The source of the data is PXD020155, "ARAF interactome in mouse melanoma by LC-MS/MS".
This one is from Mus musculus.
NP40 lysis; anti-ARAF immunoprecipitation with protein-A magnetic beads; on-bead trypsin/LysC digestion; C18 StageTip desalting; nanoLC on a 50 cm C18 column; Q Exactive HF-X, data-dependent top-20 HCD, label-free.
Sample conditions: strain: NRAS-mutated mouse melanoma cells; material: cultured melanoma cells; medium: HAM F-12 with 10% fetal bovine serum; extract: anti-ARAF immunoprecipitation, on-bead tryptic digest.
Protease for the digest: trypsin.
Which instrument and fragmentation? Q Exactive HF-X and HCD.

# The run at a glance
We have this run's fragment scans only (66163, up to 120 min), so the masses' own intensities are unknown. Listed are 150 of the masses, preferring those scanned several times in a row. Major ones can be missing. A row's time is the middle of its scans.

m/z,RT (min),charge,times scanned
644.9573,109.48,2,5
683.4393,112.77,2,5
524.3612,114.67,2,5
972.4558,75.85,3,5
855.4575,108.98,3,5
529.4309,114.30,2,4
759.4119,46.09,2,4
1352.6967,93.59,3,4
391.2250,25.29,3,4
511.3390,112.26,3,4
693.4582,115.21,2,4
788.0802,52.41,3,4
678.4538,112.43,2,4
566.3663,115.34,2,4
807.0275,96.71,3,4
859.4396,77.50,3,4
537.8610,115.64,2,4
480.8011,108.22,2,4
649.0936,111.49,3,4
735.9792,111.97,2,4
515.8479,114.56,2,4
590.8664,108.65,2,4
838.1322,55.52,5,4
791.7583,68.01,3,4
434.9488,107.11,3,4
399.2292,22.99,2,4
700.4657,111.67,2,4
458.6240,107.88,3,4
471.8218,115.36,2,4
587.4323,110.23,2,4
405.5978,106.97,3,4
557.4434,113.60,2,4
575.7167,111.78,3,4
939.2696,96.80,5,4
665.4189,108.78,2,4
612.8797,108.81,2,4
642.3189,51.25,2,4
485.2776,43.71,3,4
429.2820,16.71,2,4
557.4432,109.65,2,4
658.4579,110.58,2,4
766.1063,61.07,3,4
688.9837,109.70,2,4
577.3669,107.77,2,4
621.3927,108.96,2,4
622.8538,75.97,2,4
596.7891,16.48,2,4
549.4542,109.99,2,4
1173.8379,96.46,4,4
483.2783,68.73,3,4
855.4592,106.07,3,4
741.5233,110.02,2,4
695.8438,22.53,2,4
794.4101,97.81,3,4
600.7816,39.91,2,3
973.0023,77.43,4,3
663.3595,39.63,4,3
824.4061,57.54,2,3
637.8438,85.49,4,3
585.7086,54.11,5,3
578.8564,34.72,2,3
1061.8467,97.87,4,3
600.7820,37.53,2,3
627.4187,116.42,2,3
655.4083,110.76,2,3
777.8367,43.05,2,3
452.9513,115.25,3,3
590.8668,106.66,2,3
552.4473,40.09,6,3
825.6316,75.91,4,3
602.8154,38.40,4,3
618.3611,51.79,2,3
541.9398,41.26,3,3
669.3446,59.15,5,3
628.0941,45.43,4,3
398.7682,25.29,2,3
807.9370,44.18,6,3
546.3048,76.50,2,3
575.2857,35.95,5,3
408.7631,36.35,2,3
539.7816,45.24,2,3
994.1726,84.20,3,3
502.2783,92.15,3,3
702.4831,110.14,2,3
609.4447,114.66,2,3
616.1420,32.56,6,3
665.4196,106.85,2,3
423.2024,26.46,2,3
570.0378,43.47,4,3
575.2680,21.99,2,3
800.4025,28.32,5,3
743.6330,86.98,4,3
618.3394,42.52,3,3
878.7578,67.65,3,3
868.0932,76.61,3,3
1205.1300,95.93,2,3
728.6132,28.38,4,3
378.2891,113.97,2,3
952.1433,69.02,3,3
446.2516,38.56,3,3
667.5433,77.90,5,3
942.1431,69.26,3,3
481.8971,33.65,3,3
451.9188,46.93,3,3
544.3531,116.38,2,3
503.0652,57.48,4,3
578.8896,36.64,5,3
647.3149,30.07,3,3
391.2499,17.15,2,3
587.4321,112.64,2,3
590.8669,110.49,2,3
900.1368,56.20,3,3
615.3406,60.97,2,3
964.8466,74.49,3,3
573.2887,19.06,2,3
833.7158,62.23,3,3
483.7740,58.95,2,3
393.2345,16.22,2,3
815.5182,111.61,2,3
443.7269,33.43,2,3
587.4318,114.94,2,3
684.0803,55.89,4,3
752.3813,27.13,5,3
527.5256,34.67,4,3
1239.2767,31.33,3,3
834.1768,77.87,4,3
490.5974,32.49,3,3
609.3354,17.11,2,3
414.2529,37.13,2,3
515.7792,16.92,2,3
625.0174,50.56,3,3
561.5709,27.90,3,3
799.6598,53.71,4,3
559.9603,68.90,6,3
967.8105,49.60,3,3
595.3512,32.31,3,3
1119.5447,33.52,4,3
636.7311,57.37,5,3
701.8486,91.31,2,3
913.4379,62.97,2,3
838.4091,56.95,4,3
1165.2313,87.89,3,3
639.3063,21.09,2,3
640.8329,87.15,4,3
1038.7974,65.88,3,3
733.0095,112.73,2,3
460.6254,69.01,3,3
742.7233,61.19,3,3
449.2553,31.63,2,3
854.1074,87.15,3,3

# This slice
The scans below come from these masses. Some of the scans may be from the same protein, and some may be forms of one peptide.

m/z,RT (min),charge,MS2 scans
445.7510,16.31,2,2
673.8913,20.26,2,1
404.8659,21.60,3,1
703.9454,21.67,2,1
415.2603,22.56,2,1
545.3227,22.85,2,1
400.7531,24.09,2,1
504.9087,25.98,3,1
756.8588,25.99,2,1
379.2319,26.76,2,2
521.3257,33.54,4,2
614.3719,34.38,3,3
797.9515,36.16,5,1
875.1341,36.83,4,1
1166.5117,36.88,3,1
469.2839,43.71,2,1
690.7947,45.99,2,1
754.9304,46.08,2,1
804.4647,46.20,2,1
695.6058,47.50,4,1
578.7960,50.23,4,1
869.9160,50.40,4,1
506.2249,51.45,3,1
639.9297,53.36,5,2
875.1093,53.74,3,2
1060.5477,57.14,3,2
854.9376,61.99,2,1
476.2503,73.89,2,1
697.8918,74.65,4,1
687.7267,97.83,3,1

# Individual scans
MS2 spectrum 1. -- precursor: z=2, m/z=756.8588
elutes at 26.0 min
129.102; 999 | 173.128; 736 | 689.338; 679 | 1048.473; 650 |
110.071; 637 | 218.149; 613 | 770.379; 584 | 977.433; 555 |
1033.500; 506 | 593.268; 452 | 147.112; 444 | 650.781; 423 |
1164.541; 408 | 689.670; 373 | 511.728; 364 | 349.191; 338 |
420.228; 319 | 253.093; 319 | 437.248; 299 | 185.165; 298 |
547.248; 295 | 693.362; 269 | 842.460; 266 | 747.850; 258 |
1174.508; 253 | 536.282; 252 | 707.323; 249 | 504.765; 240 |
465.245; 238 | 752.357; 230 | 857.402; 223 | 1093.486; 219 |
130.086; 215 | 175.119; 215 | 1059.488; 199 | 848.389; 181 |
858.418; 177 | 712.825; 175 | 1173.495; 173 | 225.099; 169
Explained peaks: 147.112 is y1, 218.149 is y2, 349.191 is y3, 420.228 is y4, 848.389 is y8, 977.433 is y9, 1048.473 is y10, 593.268 is y11^2+, 650.781 is y12^2+, 707.323 is y13^2+, 465.245 is b4, 536.282 is b5, 511.728 is b9^2+, 1093.486 is b10, 547.248 is b10^2+, 129.102 is y1-H2O, 130.086 is y1-NH3, 185.165 is a2, 437.248 is a4, 747.850 is parent-H2O^2+, 225.099 is internal DH-CO, 253.093 is internal DH, 110.071 is imm. H
Peptide: VLDHAEENNAAMAK 99%

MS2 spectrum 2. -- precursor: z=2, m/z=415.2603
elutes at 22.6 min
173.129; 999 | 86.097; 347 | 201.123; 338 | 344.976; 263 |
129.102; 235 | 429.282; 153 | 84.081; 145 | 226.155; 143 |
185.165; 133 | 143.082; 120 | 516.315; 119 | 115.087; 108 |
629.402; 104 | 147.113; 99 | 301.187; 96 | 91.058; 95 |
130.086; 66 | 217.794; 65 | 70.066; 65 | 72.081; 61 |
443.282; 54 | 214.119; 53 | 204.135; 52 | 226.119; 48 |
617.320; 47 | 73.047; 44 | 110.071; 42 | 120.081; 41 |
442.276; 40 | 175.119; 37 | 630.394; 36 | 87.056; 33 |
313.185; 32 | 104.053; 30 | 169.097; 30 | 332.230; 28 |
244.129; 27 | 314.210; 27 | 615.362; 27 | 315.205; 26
Explained peaks: 147.113 is y1, 204.135 is y2, 332.230 is y3, 429.282 is y4, 516.315 is y5, 629.402 is y6, 315.205 is y6^2+, 201.123 is b2, 314.210 is b3, 129.102 is y1-H2O, 130.086 is y1-NH3, 173.129 is a2, 226.155 is internal PK, 313.185 is internal SPK, 70.066 is imm. P, 84.081 is imm. K-NH3, 86.097 is imm. L/I
Peptide: SLLSPKGK 99%

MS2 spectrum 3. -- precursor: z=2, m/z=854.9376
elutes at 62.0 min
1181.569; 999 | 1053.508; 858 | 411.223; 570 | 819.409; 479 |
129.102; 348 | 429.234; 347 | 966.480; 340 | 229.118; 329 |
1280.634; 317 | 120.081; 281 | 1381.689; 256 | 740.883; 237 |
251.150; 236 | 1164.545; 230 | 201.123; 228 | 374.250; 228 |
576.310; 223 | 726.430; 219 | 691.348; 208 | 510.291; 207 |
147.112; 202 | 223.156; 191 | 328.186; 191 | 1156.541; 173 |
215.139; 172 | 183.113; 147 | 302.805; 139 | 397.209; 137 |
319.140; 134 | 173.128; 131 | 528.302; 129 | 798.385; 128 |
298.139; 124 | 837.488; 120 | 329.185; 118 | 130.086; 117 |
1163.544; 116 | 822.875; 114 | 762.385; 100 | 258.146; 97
Explained peaks: 147.112 is y1, 374.250 is y3, 576.310 is y5, 762.385 is y6, 819.409 is y7, 966.480 is y8, 1053.508 is y9, 1181.569 is y10, 1280.634 is y11, 1381.689 is y12, 691.348 is y12^2+, 740.883 is y13^2+, 798.385 is y14^2+, 229.118 is b2, 328.186 is b3, 429.234 is b4, 528.302 is b5, 129.102 is y1-H2O, 130.086 is y1-NH3, 1163.544 is y10-H2O, 1164.545 is y10-NH3, 411.223 is b4-H2O, 510.291 is b5-H2O, 201.123 is a2, 120.081 is imm. F
Peptide: LDVTVQSFGWSDRAK 99%

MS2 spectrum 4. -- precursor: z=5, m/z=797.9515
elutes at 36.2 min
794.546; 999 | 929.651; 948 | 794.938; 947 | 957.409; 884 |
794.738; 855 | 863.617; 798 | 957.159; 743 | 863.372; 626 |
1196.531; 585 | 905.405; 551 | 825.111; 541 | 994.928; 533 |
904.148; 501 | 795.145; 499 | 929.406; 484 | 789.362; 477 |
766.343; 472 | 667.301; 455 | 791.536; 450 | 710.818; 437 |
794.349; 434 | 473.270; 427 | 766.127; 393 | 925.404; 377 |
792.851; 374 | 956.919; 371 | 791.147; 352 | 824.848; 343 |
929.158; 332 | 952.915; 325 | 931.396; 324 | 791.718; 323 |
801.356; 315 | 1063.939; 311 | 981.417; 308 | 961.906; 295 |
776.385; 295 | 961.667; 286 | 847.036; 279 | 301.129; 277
Explained peaks: 905.405 is y8, 1196.531 is y11, 667.301 is y12^2+, 710.818 is y13^2+, 994.928 is y18^2+, 981.417 is y25^3+, 929.406 is y16-NH3^2+, 957.409 is y17-H2O^2+, 794.349 is parent-H2O^5+, 794.546 is parent-NH3^5+
Peptide: GSQTYHQGGQFEQHFQHGGYQYSHSGFGQGRHYTS 60%; else another sequence or form 40%

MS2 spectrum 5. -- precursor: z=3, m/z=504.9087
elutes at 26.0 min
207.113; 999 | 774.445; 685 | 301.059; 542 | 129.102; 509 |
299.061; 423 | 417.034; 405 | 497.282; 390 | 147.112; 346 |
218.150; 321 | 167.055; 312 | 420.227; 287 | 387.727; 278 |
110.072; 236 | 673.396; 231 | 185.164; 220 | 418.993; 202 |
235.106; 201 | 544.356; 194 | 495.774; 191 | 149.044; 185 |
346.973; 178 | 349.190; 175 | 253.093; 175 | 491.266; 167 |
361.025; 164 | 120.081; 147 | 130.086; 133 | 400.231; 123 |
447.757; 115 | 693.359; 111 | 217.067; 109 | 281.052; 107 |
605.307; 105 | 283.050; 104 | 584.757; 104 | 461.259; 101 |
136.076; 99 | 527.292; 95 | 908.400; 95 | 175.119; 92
The same neutral mass as scan 1, at another charge and at about the same time. Shared peaks include that scan's y1, y2, y3 and y4.
Explained peaks: 147.112 is y1, 218.150 is y2, 349.190 is y3, 420.227 is y4, 491.266 is y5, 605.307 is y6, 129.102 is y1-H2O, 130.086 is y1-NH3, 584.757 is y11-NH3^2+, 185.164 is a2, 110.072 is imm. H
Peptide: VLDHAEENNAAMAK 90%

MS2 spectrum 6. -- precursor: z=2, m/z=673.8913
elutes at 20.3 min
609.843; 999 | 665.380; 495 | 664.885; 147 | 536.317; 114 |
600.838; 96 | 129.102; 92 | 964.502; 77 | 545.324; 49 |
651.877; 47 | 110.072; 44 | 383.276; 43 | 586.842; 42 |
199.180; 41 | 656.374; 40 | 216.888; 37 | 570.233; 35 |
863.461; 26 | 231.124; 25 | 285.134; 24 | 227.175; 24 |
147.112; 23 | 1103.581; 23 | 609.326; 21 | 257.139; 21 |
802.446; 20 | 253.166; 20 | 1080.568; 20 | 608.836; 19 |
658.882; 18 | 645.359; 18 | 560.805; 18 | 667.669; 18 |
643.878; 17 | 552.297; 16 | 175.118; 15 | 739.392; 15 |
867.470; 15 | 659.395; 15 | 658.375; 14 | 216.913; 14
Explained peaks: 147.112 is y1, 863.461 is y8, 964.502 is y9, 560.805 is y10^2+, 227.175 is b2, 383.276 is b3, 802.446 is b8, 536.317 is b10^2+, 600.838 is b11^2+, 129.102 is y1-H2O, 1103.581 is y10-NH3, 552.297 is y10-NH3^2+, 608.836 is y11-NH3^2+, 199.180 is a2, 664.885 is parent-H2O^2+, 665.380 is parent-NH3^2+
Peptide: ILRTSSGSIREK 90%; else IIRTSSGISREK 10%
Another sequence also explains some of the peaks.

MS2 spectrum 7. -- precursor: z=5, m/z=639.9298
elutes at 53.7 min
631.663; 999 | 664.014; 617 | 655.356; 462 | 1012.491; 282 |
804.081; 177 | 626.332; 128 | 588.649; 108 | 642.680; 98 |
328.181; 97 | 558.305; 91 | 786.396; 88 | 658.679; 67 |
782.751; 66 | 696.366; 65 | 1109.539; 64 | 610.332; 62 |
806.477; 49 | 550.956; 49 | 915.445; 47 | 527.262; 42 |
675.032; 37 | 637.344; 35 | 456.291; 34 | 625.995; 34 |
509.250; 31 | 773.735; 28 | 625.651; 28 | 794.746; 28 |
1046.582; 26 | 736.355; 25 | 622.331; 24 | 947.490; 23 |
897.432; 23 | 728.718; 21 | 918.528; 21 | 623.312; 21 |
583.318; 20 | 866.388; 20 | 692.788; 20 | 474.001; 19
Explained peaks: 558.305 is y4, 655.356 is y5, 328.181 is y5^2+, 786.396 is y6, 915.445 is y7, 1012.491 is y8, 1109.539 is y9, 550.956 is b15^3+, 588.649 is b16^3+, 631.663 is b17^3+, 664.014 is b18^3+, 696.366 is b19^3+, 728.718 is b20^3+, 804.081 is b22^3+, 897.432 is y7-H2O, 509.250 is internal PPWQ
Peptide: VLM[Oxidation]GRVPDRGGRPNEIEPPPPEMPPWQK 90%

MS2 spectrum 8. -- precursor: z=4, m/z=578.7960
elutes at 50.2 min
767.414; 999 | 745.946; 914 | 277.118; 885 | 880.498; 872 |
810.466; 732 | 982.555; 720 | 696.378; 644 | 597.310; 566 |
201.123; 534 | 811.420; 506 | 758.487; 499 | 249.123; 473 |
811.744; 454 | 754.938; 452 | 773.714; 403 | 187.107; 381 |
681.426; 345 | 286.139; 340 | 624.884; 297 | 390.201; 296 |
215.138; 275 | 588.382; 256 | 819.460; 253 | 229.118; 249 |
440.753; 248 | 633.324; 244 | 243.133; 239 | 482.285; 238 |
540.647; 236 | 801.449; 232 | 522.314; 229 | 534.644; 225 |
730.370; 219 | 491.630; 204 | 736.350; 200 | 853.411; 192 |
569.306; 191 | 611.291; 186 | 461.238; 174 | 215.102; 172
Explained peaks: 390.201 is y9^3+, 633.324 is y10^2+, 730.370 is y12^2+, 611.291 is b6, 853.411 is b8
Peptide: GGRPNEIEPPPPEMPPWQKR 55%; else another sequence or form 45%
Probably co-isolated: FELAVDAVHR, 2+, precursor 578.81. Ions: 277.118 is b2, 461.238 is b4, 482.285 is y4, 597.310 is y5, 696.378 is y6, 767.414 is y7, 880.498 is y8

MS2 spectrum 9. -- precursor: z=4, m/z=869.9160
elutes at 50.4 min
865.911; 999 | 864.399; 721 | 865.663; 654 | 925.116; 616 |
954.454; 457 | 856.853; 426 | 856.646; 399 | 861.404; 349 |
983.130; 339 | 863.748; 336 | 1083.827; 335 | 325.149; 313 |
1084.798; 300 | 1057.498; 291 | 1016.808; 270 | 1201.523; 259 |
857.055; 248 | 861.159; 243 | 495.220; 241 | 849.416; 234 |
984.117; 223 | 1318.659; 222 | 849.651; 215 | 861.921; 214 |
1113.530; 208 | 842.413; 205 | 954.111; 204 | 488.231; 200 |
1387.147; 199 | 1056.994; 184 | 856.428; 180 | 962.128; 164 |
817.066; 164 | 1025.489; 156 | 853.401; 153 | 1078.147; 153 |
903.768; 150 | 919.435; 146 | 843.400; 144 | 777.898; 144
Explained peaks: 864.399 is y8, 1201.523 is y11, 1056.994 is y19^2+, 1113.530 is y20^2+, 863.748 is y23^3+, 1387.147 is y25^2+, 925.116 is y25^3+, 954.111 is y26^3+, 983.130 is y27^3+, 1016.808 is y28^3+, 1083.827 is y30^3+, 325.149 is b3-NH3, 865.663 is parent-NH3^4+, 865.911 is parent-NH3^4+ M+1, 1057.498 is y19^2+ M+1
Peptide: QVNSTSSPSPEHLLAEDRVLDHAEENNAAM[Oxidation]AK 90%

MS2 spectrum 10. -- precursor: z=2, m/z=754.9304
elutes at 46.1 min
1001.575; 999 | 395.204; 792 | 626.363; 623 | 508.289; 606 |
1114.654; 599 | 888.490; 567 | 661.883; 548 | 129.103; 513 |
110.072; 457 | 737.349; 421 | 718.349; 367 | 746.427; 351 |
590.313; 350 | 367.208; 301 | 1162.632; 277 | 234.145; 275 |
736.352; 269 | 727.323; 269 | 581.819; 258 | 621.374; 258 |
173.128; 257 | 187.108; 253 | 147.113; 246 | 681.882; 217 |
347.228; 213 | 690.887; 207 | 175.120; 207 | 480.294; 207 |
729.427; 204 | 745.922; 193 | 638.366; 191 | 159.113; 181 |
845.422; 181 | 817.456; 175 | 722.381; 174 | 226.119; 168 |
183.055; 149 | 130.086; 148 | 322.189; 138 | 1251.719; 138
Explained peaks: 147.113 is y1, 234.145 is y2, 347.228 is y3, 590.313 is y5, 817.456 is y7, 888.490 is y8, 1001.575 is y9, 1114.654 is y10, 1251.719 is y11, 626.363 is y11^2+, 661.883 is y12^2+, 187.108 is b2, 395.204 is b4, 508.289 is b5, 621.374 is b6, 1162.632 is b11, 581.819 is b11^2+, 638.366 is b12^2+, 681.882 is b13^2+, 129.103 is y1-H2O, 130.086 is y1-NH3, 159.113 is a2, 367.208 is a4, 480.294 is a5, 745.922 is parent-H2O^2+, 322.189 is internal AHL, 110.072 is imm. H
Peptide: SVAHLLAARQDLSK 99%

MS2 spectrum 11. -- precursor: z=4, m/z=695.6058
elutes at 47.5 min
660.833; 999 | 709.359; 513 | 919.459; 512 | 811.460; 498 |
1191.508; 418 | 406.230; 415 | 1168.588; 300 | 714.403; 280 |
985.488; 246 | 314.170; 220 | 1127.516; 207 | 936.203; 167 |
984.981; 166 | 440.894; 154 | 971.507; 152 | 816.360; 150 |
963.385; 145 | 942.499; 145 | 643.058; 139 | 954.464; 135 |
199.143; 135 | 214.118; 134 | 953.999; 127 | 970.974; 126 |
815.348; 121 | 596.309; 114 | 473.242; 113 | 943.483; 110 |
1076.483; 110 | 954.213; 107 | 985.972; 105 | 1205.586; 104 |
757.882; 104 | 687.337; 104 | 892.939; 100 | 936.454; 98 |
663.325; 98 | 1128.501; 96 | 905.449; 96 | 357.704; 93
Explained peaks: 714.403 is y5, 357.704 is y5^2+, 811.460 is y6, 406.230 is y6^2+, 942.499 is y7, 1168.588 is y9, 596.309 is b11^2+, 660.833 is b12^2+, 440.894 is b12^3+, 709.359 is b13^2+, 473.242 is b13^3+, 757.882 is b14^2+, 919.459 is b17^2+, 984.981 is b18^2+, 985.488 is b18^2+ M+1
Peptide: VPDRGGRPNEIEPPPPEMPPWQKR 90%

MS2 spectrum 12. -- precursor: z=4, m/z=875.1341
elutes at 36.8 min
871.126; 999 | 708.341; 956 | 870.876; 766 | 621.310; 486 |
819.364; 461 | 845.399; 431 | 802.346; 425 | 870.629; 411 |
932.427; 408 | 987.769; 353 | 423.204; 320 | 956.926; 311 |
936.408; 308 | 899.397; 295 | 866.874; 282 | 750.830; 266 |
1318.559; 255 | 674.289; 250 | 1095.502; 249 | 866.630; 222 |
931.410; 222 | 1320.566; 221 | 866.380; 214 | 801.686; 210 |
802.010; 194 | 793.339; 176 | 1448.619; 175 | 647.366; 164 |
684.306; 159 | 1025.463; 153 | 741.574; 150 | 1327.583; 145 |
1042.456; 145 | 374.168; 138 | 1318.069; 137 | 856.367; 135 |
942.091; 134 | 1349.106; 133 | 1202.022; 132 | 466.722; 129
Explained peaks: 621.310 is y6, 708.341 is y7, 845.399 is y8, 423.204 is y8^2+, 932.427 is y9, 466.722 is y9^2+, 1095.502 is y10, 750.830 is y14^2+, 819.364 is y15^2+, 956.926 is y17^2+, 1025.463 is y18^2+, 899.397 is y24^3+, 942.091 is y25^3+, 987.769 is y26^3+, 374.168 is b4, 674.289 is b6, 802.346 is b7, 1320.566 is b12, 1448.619 is b13, 793.339 is b14^2+, 866.874 is b15^2+, 1202.022 is b21^2+, 801.686 is b21^3+, 1318.069 is b23-H2O^2+, 1318.559 is b23-NH3^2+, 870.629 is parent-H2O^4+, 870.876 is parent-NH3^4+, 871.126 is parent-NH3^4+ M+1
Peptide: GSQTYHQGGQFEQHFQHGGYQYSHSGFGQGR 99%

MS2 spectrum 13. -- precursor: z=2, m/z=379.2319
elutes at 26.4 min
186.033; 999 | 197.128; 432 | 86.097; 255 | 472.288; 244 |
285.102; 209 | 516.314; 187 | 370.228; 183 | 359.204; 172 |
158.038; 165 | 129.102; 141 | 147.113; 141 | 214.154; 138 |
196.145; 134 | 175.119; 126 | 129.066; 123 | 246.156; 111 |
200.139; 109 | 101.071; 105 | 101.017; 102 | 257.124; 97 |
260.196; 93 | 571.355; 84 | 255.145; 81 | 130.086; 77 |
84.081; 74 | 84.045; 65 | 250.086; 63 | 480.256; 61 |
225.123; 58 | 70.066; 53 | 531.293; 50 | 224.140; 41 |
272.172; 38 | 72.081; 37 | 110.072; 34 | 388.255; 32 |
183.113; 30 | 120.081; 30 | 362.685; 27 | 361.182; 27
Explained peaks: 147.113 is y1, 260.196 is y2, 388.255 is y3, 516.314 is y5, 129.102 is y1-H2O, 130.086 is y1-NH3, 224.140 is b2-H2O, 225.123 is b2-NH3, 480.256 is b5-H2O, 101.071 is a1, 214.154 is a2, 370.228 is parent-H2O^2+, 257.124 is internal GAQ, 84.045 is imm. Q-NH3, 84.081 is imm. K-NH3, 86.097 is imm. L/I
Peptide: QIGAQLK 99%

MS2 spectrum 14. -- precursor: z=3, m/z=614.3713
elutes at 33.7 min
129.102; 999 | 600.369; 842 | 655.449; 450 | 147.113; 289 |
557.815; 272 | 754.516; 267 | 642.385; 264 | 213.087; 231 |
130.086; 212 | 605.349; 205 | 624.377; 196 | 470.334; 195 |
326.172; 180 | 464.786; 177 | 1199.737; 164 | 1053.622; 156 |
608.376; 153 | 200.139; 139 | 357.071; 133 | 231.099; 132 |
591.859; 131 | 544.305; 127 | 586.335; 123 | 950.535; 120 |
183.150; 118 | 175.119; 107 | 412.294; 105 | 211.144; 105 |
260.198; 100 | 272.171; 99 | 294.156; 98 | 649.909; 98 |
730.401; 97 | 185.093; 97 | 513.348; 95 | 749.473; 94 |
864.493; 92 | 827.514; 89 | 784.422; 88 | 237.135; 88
Explained peaks: 147.113 is y1, 260.198 is y2, 470.334 is y4, 655.449 is y6, 754.516 is y7, 1199.737 is y11, 600.369 is y11^2+, 649.909 is y12^2+, 749.473 is y14^2+, 231.099 is b2, 642.385 is b6, 950.535 is b9, 544.305 is b10^2+, 129.102 is y1-H2O, 130.086 is y1-NH3, 591.859 is y11-NH3^2+, 213.087 is b2-H2O, 326.172 is b3-H2O, 624.377 is b6-H2O, 608.376 is parent-H2O^3+, 183.150 is internal PL-CO, 200.139 is internal AK, 211.144 is internal PL, 237.135 is internal HV, 294.156 is internal HVG, 412.294 is internal LAKV
Peptide: ETLAKVPPNHVGKPLLK 99%

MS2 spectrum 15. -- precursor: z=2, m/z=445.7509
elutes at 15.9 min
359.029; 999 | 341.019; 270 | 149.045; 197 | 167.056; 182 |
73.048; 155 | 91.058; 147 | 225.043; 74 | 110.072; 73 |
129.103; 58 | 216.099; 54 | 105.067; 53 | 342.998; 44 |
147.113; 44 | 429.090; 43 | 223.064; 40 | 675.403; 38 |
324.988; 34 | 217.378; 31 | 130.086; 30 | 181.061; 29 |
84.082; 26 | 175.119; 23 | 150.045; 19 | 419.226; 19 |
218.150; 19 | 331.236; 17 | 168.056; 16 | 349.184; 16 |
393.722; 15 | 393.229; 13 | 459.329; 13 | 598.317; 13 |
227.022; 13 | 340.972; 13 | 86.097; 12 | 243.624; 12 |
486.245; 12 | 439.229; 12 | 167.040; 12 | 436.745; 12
Explained peaks: 147.113 is y1, 218.150 is y2, 331.236 is y3, 459.329 is y4, 675.403 is y6, 216.099 is b2, 129.103 is y1-H2O, 130.086 is y1-NH3, 393.229 is y7-H2O^2+, 393.722 is y7-NH3^2+, 436.745 is parent-H2O^2+, 84.082 is imm. K-NH3, 86.097 is imm. L/I
Peptide: SQTDKLAK 90%

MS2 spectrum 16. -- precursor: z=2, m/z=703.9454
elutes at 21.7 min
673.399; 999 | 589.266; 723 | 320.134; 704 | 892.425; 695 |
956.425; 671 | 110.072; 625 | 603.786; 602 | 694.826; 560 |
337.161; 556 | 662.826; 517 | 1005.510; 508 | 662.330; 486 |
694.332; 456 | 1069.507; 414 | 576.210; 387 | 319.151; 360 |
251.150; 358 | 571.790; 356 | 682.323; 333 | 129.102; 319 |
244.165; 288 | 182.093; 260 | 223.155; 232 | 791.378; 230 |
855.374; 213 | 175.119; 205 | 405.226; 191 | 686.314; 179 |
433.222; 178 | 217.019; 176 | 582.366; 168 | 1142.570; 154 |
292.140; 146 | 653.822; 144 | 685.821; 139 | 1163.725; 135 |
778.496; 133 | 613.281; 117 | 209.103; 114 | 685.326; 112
Explained peaks: 244.165 is y2, 778.496 is b8, 1163.725 is b11, 582.366 is b11^2+, 129.102 is y1-H2O
Peptide: VRGGVPLVKEKPK 60%; else another sequence or form 40%
Probably co-isolated: QAHLTNQYM[Oxidation]QR, 2+, precursor 703.34. Ions: 175.119 is y1, 337.161 is b3, 613.281 is y4, 855.374 is y6, 956.425 is y7, 1069.507 is y8

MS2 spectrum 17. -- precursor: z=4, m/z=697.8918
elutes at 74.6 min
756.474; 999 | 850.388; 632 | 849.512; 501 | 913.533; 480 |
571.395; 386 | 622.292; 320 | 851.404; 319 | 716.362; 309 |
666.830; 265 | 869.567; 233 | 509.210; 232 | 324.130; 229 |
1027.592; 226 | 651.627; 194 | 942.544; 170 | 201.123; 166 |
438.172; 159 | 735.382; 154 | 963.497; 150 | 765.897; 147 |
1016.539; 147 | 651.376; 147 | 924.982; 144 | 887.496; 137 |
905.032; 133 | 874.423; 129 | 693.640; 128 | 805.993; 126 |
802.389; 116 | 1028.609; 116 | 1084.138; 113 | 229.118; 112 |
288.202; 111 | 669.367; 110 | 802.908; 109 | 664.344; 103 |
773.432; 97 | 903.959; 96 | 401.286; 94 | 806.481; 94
Explained peaks: 288.202 is y2, 401.286 is y3, 571.395 is y5, 756.474 is y7, 869.567 is y8, 805.993 is y15^2+, 849.512 is y16^2+, 913.533 is y17^2+, 1027.592 is y19^2+, 1084.138 is y20^2+, 651.376 is y24^4+, 324.130 is b3, 438.172 is b4, 509.210 is b5, 622.292 is b6, 735.382 is b7, 963.497 is b9, 903.959 is b17^2+, 905.032 is y17-NH3^2+, 693.640 is parent-NH3^4+, 201.123 is internal LD-CO, 229.118 is internal LD, 651.627 is y24^4+ M+1
Peptide: DAHNALLDIQSSGRAKELLGQGLLLR 99%

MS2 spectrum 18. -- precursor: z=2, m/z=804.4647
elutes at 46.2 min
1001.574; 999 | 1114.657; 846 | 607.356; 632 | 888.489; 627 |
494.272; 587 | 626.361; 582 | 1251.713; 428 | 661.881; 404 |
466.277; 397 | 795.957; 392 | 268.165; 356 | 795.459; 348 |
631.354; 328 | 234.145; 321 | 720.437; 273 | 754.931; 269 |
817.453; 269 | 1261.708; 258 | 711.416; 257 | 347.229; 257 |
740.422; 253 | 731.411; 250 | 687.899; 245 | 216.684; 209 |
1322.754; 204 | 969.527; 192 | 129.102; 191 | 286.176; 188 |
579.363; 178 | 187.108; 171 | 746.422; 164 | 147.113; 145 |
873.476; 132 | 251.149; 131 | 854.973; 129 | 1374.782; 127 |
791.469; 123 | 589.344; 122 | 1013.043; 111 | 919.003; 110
Against scan 10, this peptide measures about 99.07 Da heavier. Recurring here: that scan's y3, y7, y8, y9, y10, y11, y11^2+ and y12^2+. Moved by the same mass: that scan's b2 to 286.176 (b3 here), b4 to 494.272 (b5 here), b5 to 607.356 (b6 here), b6 to 720.437 (b7 here), b11 to 1261.708 (b12 here).
Explained peaks: 147.113 is y1, 234.145 is y2, 347.229 is y3, 746.422 is y6, 817.453 is y7, 888.489 is y8, 1001.574 is y9, 1114.657 is y10, 1251.713 is y11, 626.361 is y11^2+, 1322.754 is y12, 661.881 is y12^2+, 711.416 is y13^2+, 754.931 is y14^2+, 187.108 is b2, 286.176 is b3, 494.272 is b5, 607.356 is b6, 720.437 is b7, 1261.708 is b12, 631.354 is b12^2+, 1374.782 is b13, 687.899 is b13^2+, 731.411 is b14^2+, 129.102 is y1-H2O, 268.165 is b3-H2O, 589.344 is b6-H2O, 466.277 is a5, 579.363 is a6, 795.459 is parent-H2O^2+, 795.957 is parent-NH3^2+, 251.149 is internal HL
Peptide: VSVAHLLAARQDLSK 99%

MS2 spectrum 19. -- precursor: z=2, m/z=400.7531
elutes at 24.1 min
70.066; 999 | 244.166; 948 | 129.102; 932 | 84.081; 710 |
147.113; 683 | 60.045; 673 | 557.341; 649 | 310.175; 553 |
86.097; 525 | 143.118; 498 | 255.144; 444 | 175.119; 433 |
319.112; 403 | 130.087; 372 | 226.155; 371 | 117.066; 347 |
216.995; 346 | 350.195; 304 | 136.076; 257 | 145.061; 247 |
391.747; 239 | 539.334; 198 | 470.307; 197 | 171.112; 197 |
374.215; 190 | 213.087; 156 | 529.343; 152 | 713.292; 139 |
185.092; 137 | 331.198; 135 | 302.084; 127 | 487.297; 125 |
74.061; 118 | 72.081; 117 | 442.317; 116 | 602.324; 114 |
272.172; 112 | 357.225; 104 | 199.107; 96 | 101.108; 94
Explained peaks: 147.113 is y1, 244.166 is y2, 331.198 is y3, 357.225 is b3, 470.307 is b4, 557.341 is b5, 129.102 is y1-H2O, 130.087 is y1-NH3, 226.155 is y2-H2O, 539.334 is b5-H2O, 442.317 is a4, 529.343 is a5, 391.747 is parent-H2O^2+, 60.045 is imm. S, 70.066 is imm. P, 84.081 is imm. K-NH3, 86.097 is imm. L/I, 101.108 is imm. K
Peptide: RSLLSPK 95%

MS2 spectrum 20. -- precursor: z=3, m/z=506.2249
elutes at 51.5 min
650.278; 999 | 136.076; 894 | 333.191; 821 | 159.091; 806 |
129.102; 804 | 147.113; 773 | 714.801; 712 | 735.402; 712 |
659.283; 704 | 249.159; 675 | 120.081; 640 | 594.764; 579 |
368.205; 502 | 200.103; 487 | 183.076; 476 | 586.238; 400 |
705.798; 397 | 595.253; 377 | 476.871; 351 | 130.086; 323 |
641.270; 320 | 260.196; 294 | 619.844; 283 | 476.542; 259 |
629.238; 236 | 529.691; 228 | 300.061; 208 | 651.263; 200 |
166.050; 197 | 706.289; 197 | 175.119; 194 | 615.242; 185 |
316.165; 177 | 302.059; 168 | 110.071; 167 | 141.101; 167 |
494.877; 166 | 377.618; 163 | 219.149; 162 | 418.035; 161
Explained peaks: 147.113 is y1, 260.196 is y2, 594.764 is y11^2+, 659.283 is y12^2+, 200.103 is b2, 129.102 is y1-H2O, 130.086 is y1-NH3, 650.278 is y12-H2O^2+, 714.801 is y13-NH3^2+, 183.076 is b2-NH3, 120.081 is imm. F
Peptide: AQEGGGSEVFQELK, carrying a calcium ion in place of two protons (+37.947 Da) at an undetermined site 40%; else another sequence or form 60%

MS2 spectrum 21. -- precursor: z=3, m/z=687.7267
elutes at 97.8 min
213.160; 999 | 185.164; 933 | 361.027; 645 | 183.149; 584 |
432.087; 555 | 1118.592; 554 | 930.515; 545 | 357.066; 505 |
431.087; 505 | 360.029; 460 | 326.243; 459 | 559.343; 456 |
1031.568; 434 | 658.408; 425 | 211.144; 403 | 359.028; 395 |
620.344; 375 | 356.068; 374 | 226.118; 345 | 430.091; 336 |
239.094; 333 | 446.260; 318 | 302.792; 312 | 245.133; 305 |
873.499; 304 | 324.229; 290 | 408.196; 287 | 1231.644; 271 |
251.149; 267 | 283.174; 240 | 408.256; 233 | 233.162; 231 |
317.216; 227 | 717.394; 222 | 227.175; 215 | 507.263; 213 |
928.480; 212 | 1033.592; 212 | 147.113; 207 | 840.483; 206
Explained peaks: 147.113 is y1, 317.216 is y3, 446.260 is y4, 559.343 is y5, 658.408 is y6, 873.499 is y8, 930.515 is y9, 1031.568 is y10, 1118.592 is y11, 213.160 is b2, 326.243 is b3, 620.344 is b5, 717.394 is b6, 185.164 is a2, 183.149 is internal PI-CO, 211.144 is internal PI, 227.175 is internal LL, 324.229 is internal PIL
Peptide: VLLMYPILSTGNTVIEAVK 99%

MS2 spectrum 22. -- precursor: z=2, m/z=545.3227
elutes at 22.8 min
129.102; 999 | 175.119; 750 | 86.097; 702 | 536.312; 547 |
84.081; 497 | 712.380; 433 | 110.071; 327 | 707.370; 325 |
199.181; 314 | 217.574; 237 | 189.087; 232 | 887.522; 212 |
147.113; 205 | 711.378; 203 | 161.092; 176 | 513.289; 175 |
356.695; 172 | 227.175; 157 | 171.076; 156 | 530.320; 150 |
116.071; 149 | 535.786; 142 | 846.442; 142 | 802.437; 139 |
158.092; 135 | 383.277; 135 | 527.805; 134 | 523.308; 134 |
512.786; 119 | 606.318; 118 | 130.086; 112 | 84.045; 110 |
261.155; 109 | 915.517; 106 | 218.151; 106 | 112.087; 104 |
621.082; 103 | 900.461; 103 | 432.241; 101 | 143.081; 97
Against scan 6, this peptide measures about 257.14 Da lighter. Recurring here: scan 6's b2, b3 and b8. Shifted by that mass, divided by the ion's charge: that scan's y8 to 606.318 (y6 here), y9 to 707.370 (y7 here), y10^2+ to 432.241 (y8^2+ here).
Explained peaks: 175.119 is y1, 606.318 is y6, 707.370 is y7, 432.241 is y8^2+, 227.175 is b2, 383.277 is b3, 802.437 is b8, 915.517 is b9, 158.092 is y1-NH3, 846.442 is y8-NH3, 199.181 is a2, 536.312 is parent-H2O^2+, 86.097 is imm. L/I, 112.087 is imm. R-NH3
Peptide: ILRTSSGSIR 95%; else IIRTSSGISR 5%
Another sequence also explains some of the peaks.

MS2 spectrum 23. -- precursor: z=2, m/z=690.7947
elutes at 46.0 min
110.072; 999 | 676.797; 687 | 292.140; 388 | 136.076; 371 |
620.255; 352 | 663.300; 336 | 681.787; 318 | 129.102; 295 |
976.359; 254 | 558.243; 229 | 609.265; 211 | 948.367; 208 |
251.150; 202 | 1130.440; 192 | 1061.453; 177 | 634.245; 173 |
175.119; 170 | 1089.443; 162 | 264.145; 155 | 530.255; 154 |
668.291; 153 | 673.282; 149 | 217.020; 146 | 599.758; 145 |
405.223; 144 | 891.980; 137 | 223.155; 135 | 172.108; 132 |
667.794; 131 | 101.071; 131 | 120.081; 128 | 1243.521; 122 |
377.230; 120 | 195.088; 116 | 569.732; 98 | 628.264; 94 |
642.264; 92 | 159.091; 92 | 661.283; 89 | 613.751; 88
Explained peaks: 175.119 is y1, 1130.440 is y10, 1243.521 is y11, 251.150 is b2, 613.751 is y11-NH3^2+, 223.155 is a2, 681.787 is parent-H2O^2+, 110.072 is imm. H, 120.081 is imm. F
Peptide: HIFDGSMSDESR 45%; else another sequence or form 55%

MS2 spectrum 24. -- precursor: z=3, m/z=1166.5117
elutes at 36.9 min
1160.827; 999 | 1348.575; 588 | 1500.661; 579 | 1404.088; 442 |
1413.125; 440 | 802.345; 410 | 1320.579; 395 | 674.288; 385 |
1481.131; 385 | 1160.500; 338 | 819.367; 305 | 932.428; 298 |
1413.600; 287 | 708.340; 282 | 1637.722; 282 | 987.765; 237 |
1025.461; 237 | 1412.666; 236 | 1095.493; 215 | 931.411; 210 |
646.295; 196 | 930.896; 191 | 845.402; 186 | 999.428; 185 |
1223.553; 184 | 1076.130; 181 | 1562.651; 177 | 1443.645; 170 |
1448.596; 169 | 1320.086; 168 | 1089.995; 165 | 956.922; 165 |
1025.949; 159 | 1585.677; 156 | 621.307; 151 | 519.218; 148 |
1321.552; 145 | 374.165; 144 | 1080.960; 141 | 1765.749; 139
The same neutral mass as scan 12, at another charge and at about the same time. Recurring here: scan 12's y6, y7, y8, y9, y10, y15^2+, y17^2+ and y18^2+.
Explained peaks: 621.307 is y6, 708.340 is y7, 845.402 is y8, 932.428 is y9, 1095.493 is y10, 1223.553 is y11, 1443.645 is y13, 1500.661 is y14, 1637.722 is y15, 819.367 is y15^2+, 1765.749 is y16, 956.922 is y17^2+, 1025.461 is y18^2+, 1320.086 is y23^2+, 1348.575 is y24^2+, 1481.131 is y26^2+, 374.165 is b4, 674.288 is b6, 802.345 is b7, 1320.579 is b12, 1448.596 is b13, 1585.677 is b14, 930.896 is b16^2+, 999.428 is b17^2+, 1080.960 is y19-NH3^2+, 1404.088 is y25-NH3^2+, 519.218 is b5-H2O, 646.295 is a6, 1160.500 is parent-H2O^3+, 1160.827 is parent-NH3^3+
Peptide: GSQTYHQGGQFEQHFQHGGYQYSHSGFGQGR 99%

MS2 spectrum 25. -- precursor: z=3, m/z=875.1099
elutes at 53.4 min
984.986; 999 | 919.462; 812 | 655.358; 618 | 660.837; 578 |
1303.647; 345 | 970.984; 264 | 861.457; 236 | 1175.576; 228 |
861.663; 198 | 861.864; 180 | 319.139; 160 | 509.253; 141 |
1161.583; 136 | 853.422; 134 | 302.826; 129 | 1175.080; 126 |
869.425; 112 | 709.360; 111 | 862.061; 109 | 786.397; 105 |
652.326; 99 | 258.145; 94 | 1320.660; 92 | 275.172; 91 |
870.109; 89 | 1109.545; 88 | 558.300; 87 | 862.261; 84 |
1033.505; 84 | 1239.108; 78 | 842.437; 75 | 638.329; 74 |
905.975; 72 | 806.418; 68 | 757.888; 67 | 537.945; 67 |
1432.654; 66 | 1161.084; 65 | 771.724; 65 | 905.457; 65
Compared with scan 11, the neutral mass is about 156.09 Da lighter. Recurring here: scan 11's b12^2+, b13^2+, b14^2+, b17^2+ and b18^2+. Shifted by that mass: that scan's y6 to 655.358 (y5 here), y7 to 786.397 (y6 here).
Explained peaks: 275.172 is y2, 558.300 is y4, 655.358 is y5, 786.397 is y6, 1109.545 is y9, 1303.647 is y11, 652.326 is y11^2+, 1320.660 is b12, 660.837 is b12^2+, 709.360 is b13^2+, 757.888 is b14^2+, 806.418 is b15^2+, 919.462 is b17^2+, 984.986 is b18^2+, 1033.505 is b19^2+, 1175.080 is b21^2+, 1239.108 is b22^2+, 258.145 is y2-NH3, 638.329 is y5-NH3, 869.425 is parent-NH3^3+, 509.253 is internal PPWQ, 1175.576 is b21^2+ M+1
Peptide: VPDRGGRPNEIEPPPPEMPPWQK 90%

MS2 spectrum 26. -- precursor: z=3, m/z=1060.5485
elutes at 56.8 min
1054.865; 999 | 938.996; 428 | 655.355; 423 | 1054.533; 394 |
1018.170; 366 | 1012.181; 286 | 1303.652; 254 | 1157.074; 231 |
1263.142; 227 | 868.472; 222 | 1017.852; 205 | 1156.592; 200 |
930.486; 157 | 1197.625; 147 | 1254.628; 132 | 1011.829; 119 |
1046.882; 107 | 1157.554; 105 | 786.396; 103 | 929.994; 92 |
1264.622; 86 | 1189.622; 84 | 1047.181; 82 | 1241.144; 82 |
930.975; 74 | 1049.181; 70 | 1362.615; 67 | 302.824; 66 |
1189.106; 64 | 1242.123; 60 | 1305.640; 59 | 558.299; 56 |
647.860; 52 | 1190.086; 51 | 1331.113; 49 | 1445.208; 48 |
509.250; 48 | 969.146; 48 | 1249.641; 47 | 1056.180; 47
Compared with scan 7, the neutral mass is about 15.99 Da lighter. Shared peaks include that scan's y4, y5 and y6.
Explained peaks: 558.299 is y4, 655.355 is y5, 786.396 is y6, 1303.652 is y11, 1156.592 is y20^2+, 868.472 is b8, 647.860 is b12^2+, 938.996 is b17^2+, 1197.625 is b22^2+, 1263.142 is b23^2+, 929.994 is b17-H2O^2+, 930.486 is b17-NH3^2+, 1189.106 is b22-NH3^2+, 1254.628 is b23-NH3^2+, 1054.533 is parent-H2O^3+, 1054.865 is parent-NH3^3+, 509.250 is internal PPWQ
Peptide: VLMGRVPDRGGRPNEIEPPPPEMPPWQK 60%; else another sequence or form 40%

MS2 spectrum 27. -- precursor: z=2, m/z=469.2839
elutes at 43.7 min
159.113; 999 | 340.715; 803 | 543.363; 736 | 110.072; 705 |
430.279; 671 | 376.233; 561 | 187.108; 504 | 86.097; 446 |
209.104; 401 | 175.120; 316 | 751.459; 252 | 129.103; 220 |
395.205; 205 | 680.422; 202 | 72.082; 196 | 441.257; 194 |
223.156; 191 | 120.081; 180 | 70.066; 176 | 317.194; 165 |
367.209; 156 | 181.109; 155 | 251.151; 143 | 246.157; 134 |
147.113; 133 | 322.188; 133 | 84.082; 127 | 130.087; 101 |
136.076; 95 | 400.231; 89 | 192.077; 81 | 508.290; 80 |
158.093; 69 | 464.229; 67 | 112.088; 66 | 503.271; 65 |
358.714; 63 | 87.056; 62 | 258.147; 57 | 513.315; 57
Relative to scan 10, this peptide measures about 571.29 Da lighter. Shared peaks include that scan's b2, b4 and b5. Shifted by that mass: scan 10's y7 to 246.157 (y2 here), y8 to 317.194 (y3 here), y9 to 430.279 (y4 here), y10 to 543.363 (y5 here), y11 to 680.422 (y6 here).
Explained peaks: 175.120 is y1, 246.157 is y2, 317.194 is y3, 430.279 is y4, 543.363 is y5, 680.422 is y6, 340.715 is y6^2+, 751.459 is y7, 376.233 is y7^2+, 187.108 is b2, 258.147 is b3, 395.205 is b4, 508.290 is b5, 158.093 is y1-NH3, 159.113 is a2, 367.209 is a4, 181.109 is internal AH-CO, 209.104 is internal AH, 223.156 is internal HL-CO, 251.151 is internal HL, 322.188 is internal AHL, 72.082 is imm. V, 86.097 is imm. L/I, 110.072 is imm. H, 112.088 is imm. R-NH3
Peptide: SVAHLLAAR 99%

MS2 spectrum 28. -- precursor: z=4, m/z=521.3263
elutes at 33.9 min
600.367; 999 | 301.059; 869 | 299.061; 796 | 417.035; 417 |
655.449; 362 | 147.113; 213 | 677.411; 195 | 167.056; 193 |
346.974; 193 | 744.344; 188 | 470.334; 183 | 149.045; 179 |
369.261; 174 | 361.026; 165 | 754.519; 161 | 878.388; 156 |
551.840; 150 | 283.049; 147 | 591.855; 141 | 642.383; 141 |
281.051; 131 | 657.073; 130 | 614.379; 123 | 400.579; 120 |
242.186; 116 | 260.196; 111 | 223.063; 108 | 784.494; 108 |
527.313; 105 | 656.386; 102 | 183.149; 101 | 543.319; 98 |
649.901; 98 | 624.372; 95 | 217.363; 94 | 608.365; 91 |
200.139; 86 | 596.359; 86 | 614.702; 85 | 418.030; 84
Relative to scan 14, this peptide measures about 241.18 Da heavier. The peaks in common include that scan's y1, y2, y4, y6, y7, y11^2+ and y12^2+.
Explained peaks: 147.113 is y1, 260.196 is y2, 470.334 is y4, 655.449 is y6, 754.519 is y7, 551.840 is y10^2+, 600.367 is y11^2+, 400.579 is y11^3+, 649.901 is y12^2+, 657.073 is y18^3+, 242.186 is b2, 784.494 is b7, 596.359 is b11^2+, 608.365 is b17^3+, 591.855 is y11-NH3^2+, 200.139 is internal AK
Peptide: LKETLAKVPPNHVGKPLLK 99%

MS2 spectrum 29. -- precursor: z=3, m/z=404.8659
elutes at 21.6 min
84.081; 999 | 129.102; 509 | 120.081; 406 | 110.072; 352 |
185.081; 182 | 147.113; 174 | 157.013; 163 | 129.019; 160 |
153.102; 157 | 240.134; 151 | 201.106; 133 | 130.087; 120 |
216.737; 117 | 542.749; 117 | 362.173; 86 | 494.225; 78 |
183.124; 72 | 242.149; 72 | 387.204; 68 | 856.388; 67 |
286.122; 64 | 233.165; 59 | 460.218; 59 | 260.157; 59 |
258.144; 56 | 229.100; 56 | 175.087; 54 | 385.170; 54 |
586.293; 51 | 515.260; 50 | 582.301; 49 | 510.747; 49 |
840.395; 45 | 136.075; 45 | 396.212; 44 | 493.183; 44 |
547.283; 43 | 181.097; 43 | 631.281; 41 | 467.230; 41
Explained peaks: 147.113 is y1, 494.225 is y3, 631.281 is y4, 856.388 is y7, 542.749 is y9^2+, 582.301 is b6, 129.102 is y1-H2O, 130.087 is y1-NH3, 258.144 is y2-H2O, 396.212 is b4-H2O, 460.218 is b8-H2O^2+, 286.122 is internal PMG, 84.081 is imm. K-NH3, 110.072 is imm. H
Peptide: KPMGPAHW[Dioxidation]EK 90%

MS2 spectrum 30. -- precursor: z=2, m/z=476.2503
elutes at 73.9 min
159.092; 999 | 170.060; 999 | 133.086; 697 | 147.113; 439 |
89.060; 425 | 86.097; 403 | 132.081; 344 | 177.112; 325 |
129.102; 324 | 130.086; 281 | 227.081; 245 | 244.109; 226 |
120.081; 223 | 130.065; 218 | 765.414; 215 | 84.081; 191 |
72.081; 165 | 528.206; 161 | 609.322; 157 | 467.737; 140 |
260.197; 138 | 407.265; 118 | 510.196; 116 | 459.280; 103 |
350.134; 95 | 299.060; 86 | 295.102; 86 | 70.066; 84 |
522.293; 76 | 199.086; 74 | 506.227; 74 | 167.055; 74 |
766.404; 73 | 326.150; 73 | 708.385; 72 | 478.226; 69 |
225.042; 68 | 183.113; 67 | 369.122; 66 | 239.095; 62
Explained peaks: 147.113 is y1, 260.197 is y2, 407.265 is y3, 522.293 is y4, 609.322 is y5, 708.385 is y6, 765.414 is y7, 244.109 is b2, 129.102 is y1-H2O, 130.086 is y1-NH3, 467.737 is parent-NH3^2+, 350.134 is internal SDF, 72.081 is imm. V, 84.081 is imm. K-NH3, 86.097 is imm. L/I, 120.081 is imm. F, 159.092 is imm. W
Peptide: WGVSDFIK 99%

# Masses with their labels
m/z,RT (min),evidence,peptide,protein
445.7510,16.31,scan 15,SQTDKLAK,Fam98a
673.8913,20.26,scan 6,ILRTSSGSIREK,Fam98a
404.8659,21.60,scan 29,KPMGPAHW[Dioxidation]EK,Fam98a
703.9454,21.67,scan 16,VRGGVPLVKEKPK (uncertain),"Eif3c, if the peptide is right"
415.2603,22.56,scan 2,SLLSPKGK,Fam98a
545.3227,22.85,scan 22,ILRTSSGSIR,Fam98a
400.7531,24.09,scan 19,RSLLSPK,Fam98a (or a close relative)
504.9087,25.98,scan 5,VLDHAEENNAAMAK,Uprt
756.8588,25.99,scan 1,VLDHAEENNAAMAK,Uprt
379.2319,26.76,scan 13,QIGAQLK,Uprt
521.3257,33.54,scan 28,LKETLAKVPPNHVGKPLLK,Fam98a
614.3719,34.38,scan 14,ETLAKVPPNHVGKPLLK,Fam98a
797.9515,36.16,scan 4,GSQTYHQGGQFEQHFQHGGYQYSHSGFGQGRHYTS (uncertain),"Fam98a, if the peptide is right"
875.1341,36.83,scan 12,GSQTYHQGGQFEQHFQHGGYQYSHSGFGQGR,Fam98a
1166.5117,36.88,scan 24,GSQTYHQGGQFEQHFQHGGYQYSHSGFGQGR,Fam98a
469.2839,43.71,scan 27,SVAHLLAAR,Fam98a
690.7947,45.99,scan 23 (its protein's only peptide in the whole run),HIFDGSMSDESR (only a guess),"Vmn2r99, if the peptide is right (rests on one peptide)"
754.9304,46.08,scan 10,SVAHLLAARQDLSK,Fam98a
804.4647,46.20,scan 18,VSVAHLLAARQDLSK,Fam98a
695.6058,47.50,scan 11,VPDRGGRPNEIEPPPPEMPPWQKR,Fam98a (or a close relative)
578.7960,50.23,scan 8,GGRPNEIEPPPPEMPPWQKR (uncertain),"Fam98a (or a close relative), if the peptide is right"
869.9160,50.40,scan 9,QVNSTSSPSPEHLLAEDRVLDHAEENNAAM[Oxidation]AK,Uprt
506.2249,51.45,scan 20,"AQEGGGSEVFQELK plus a calcium ion in place of two protons (+37.947 Da), site not determined (only a guess)","Fam98a, if the peptide is right"
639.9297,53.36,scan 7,VLM[Oxidation]GRVPDRGGRPNEIEPPPPEMPPWQK,Fam98a (or a close relative)
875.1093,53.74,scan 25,VPDRGGRPNEIEPPPPEMPPWQK,Fam98a (or a close relative)
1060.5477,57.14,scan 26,VLMGRVPDRGGRPNEIEPPPPEMPPWQK (uncertain),"Fam98a (or a close relative), if the peptide is right"
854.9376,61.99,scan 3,LDVTVQSFGWSDRAK,Fam98a (or a close relative)
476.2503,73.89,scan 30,WGVSDFIK,Smg7
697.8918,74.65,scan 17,DAHNALLDIQSSGRAKELLGQGLLLR,Eif3c
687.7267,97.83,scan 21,VLLMYPILSTGNTVIEAVK,Uprt

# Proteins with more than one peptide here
- Scans 1, 5, 9, 13 and 21: 4 peptides of Uracil phosphoribosyltransferase homolog (Uprt, B1AVZ0). These scans cover residues 17-48, 106-112 and 235-253 of its 310 residues.
- Scans 2, 3, 6, 7, 10, 11, 12, 14, 15, 18, 19, 22, 24, 25, 27, 28 and 29: 16 peptides of Protein FAM98A (Fam98a, Q3TJZ6). These scans cover residues 175-203, 226-248, 254-289, 297-325 and 481-511 of its 515 residues. 5 of the peptides could also come from a close relative. Scans 4, 8, 20 and 26 may belong here too.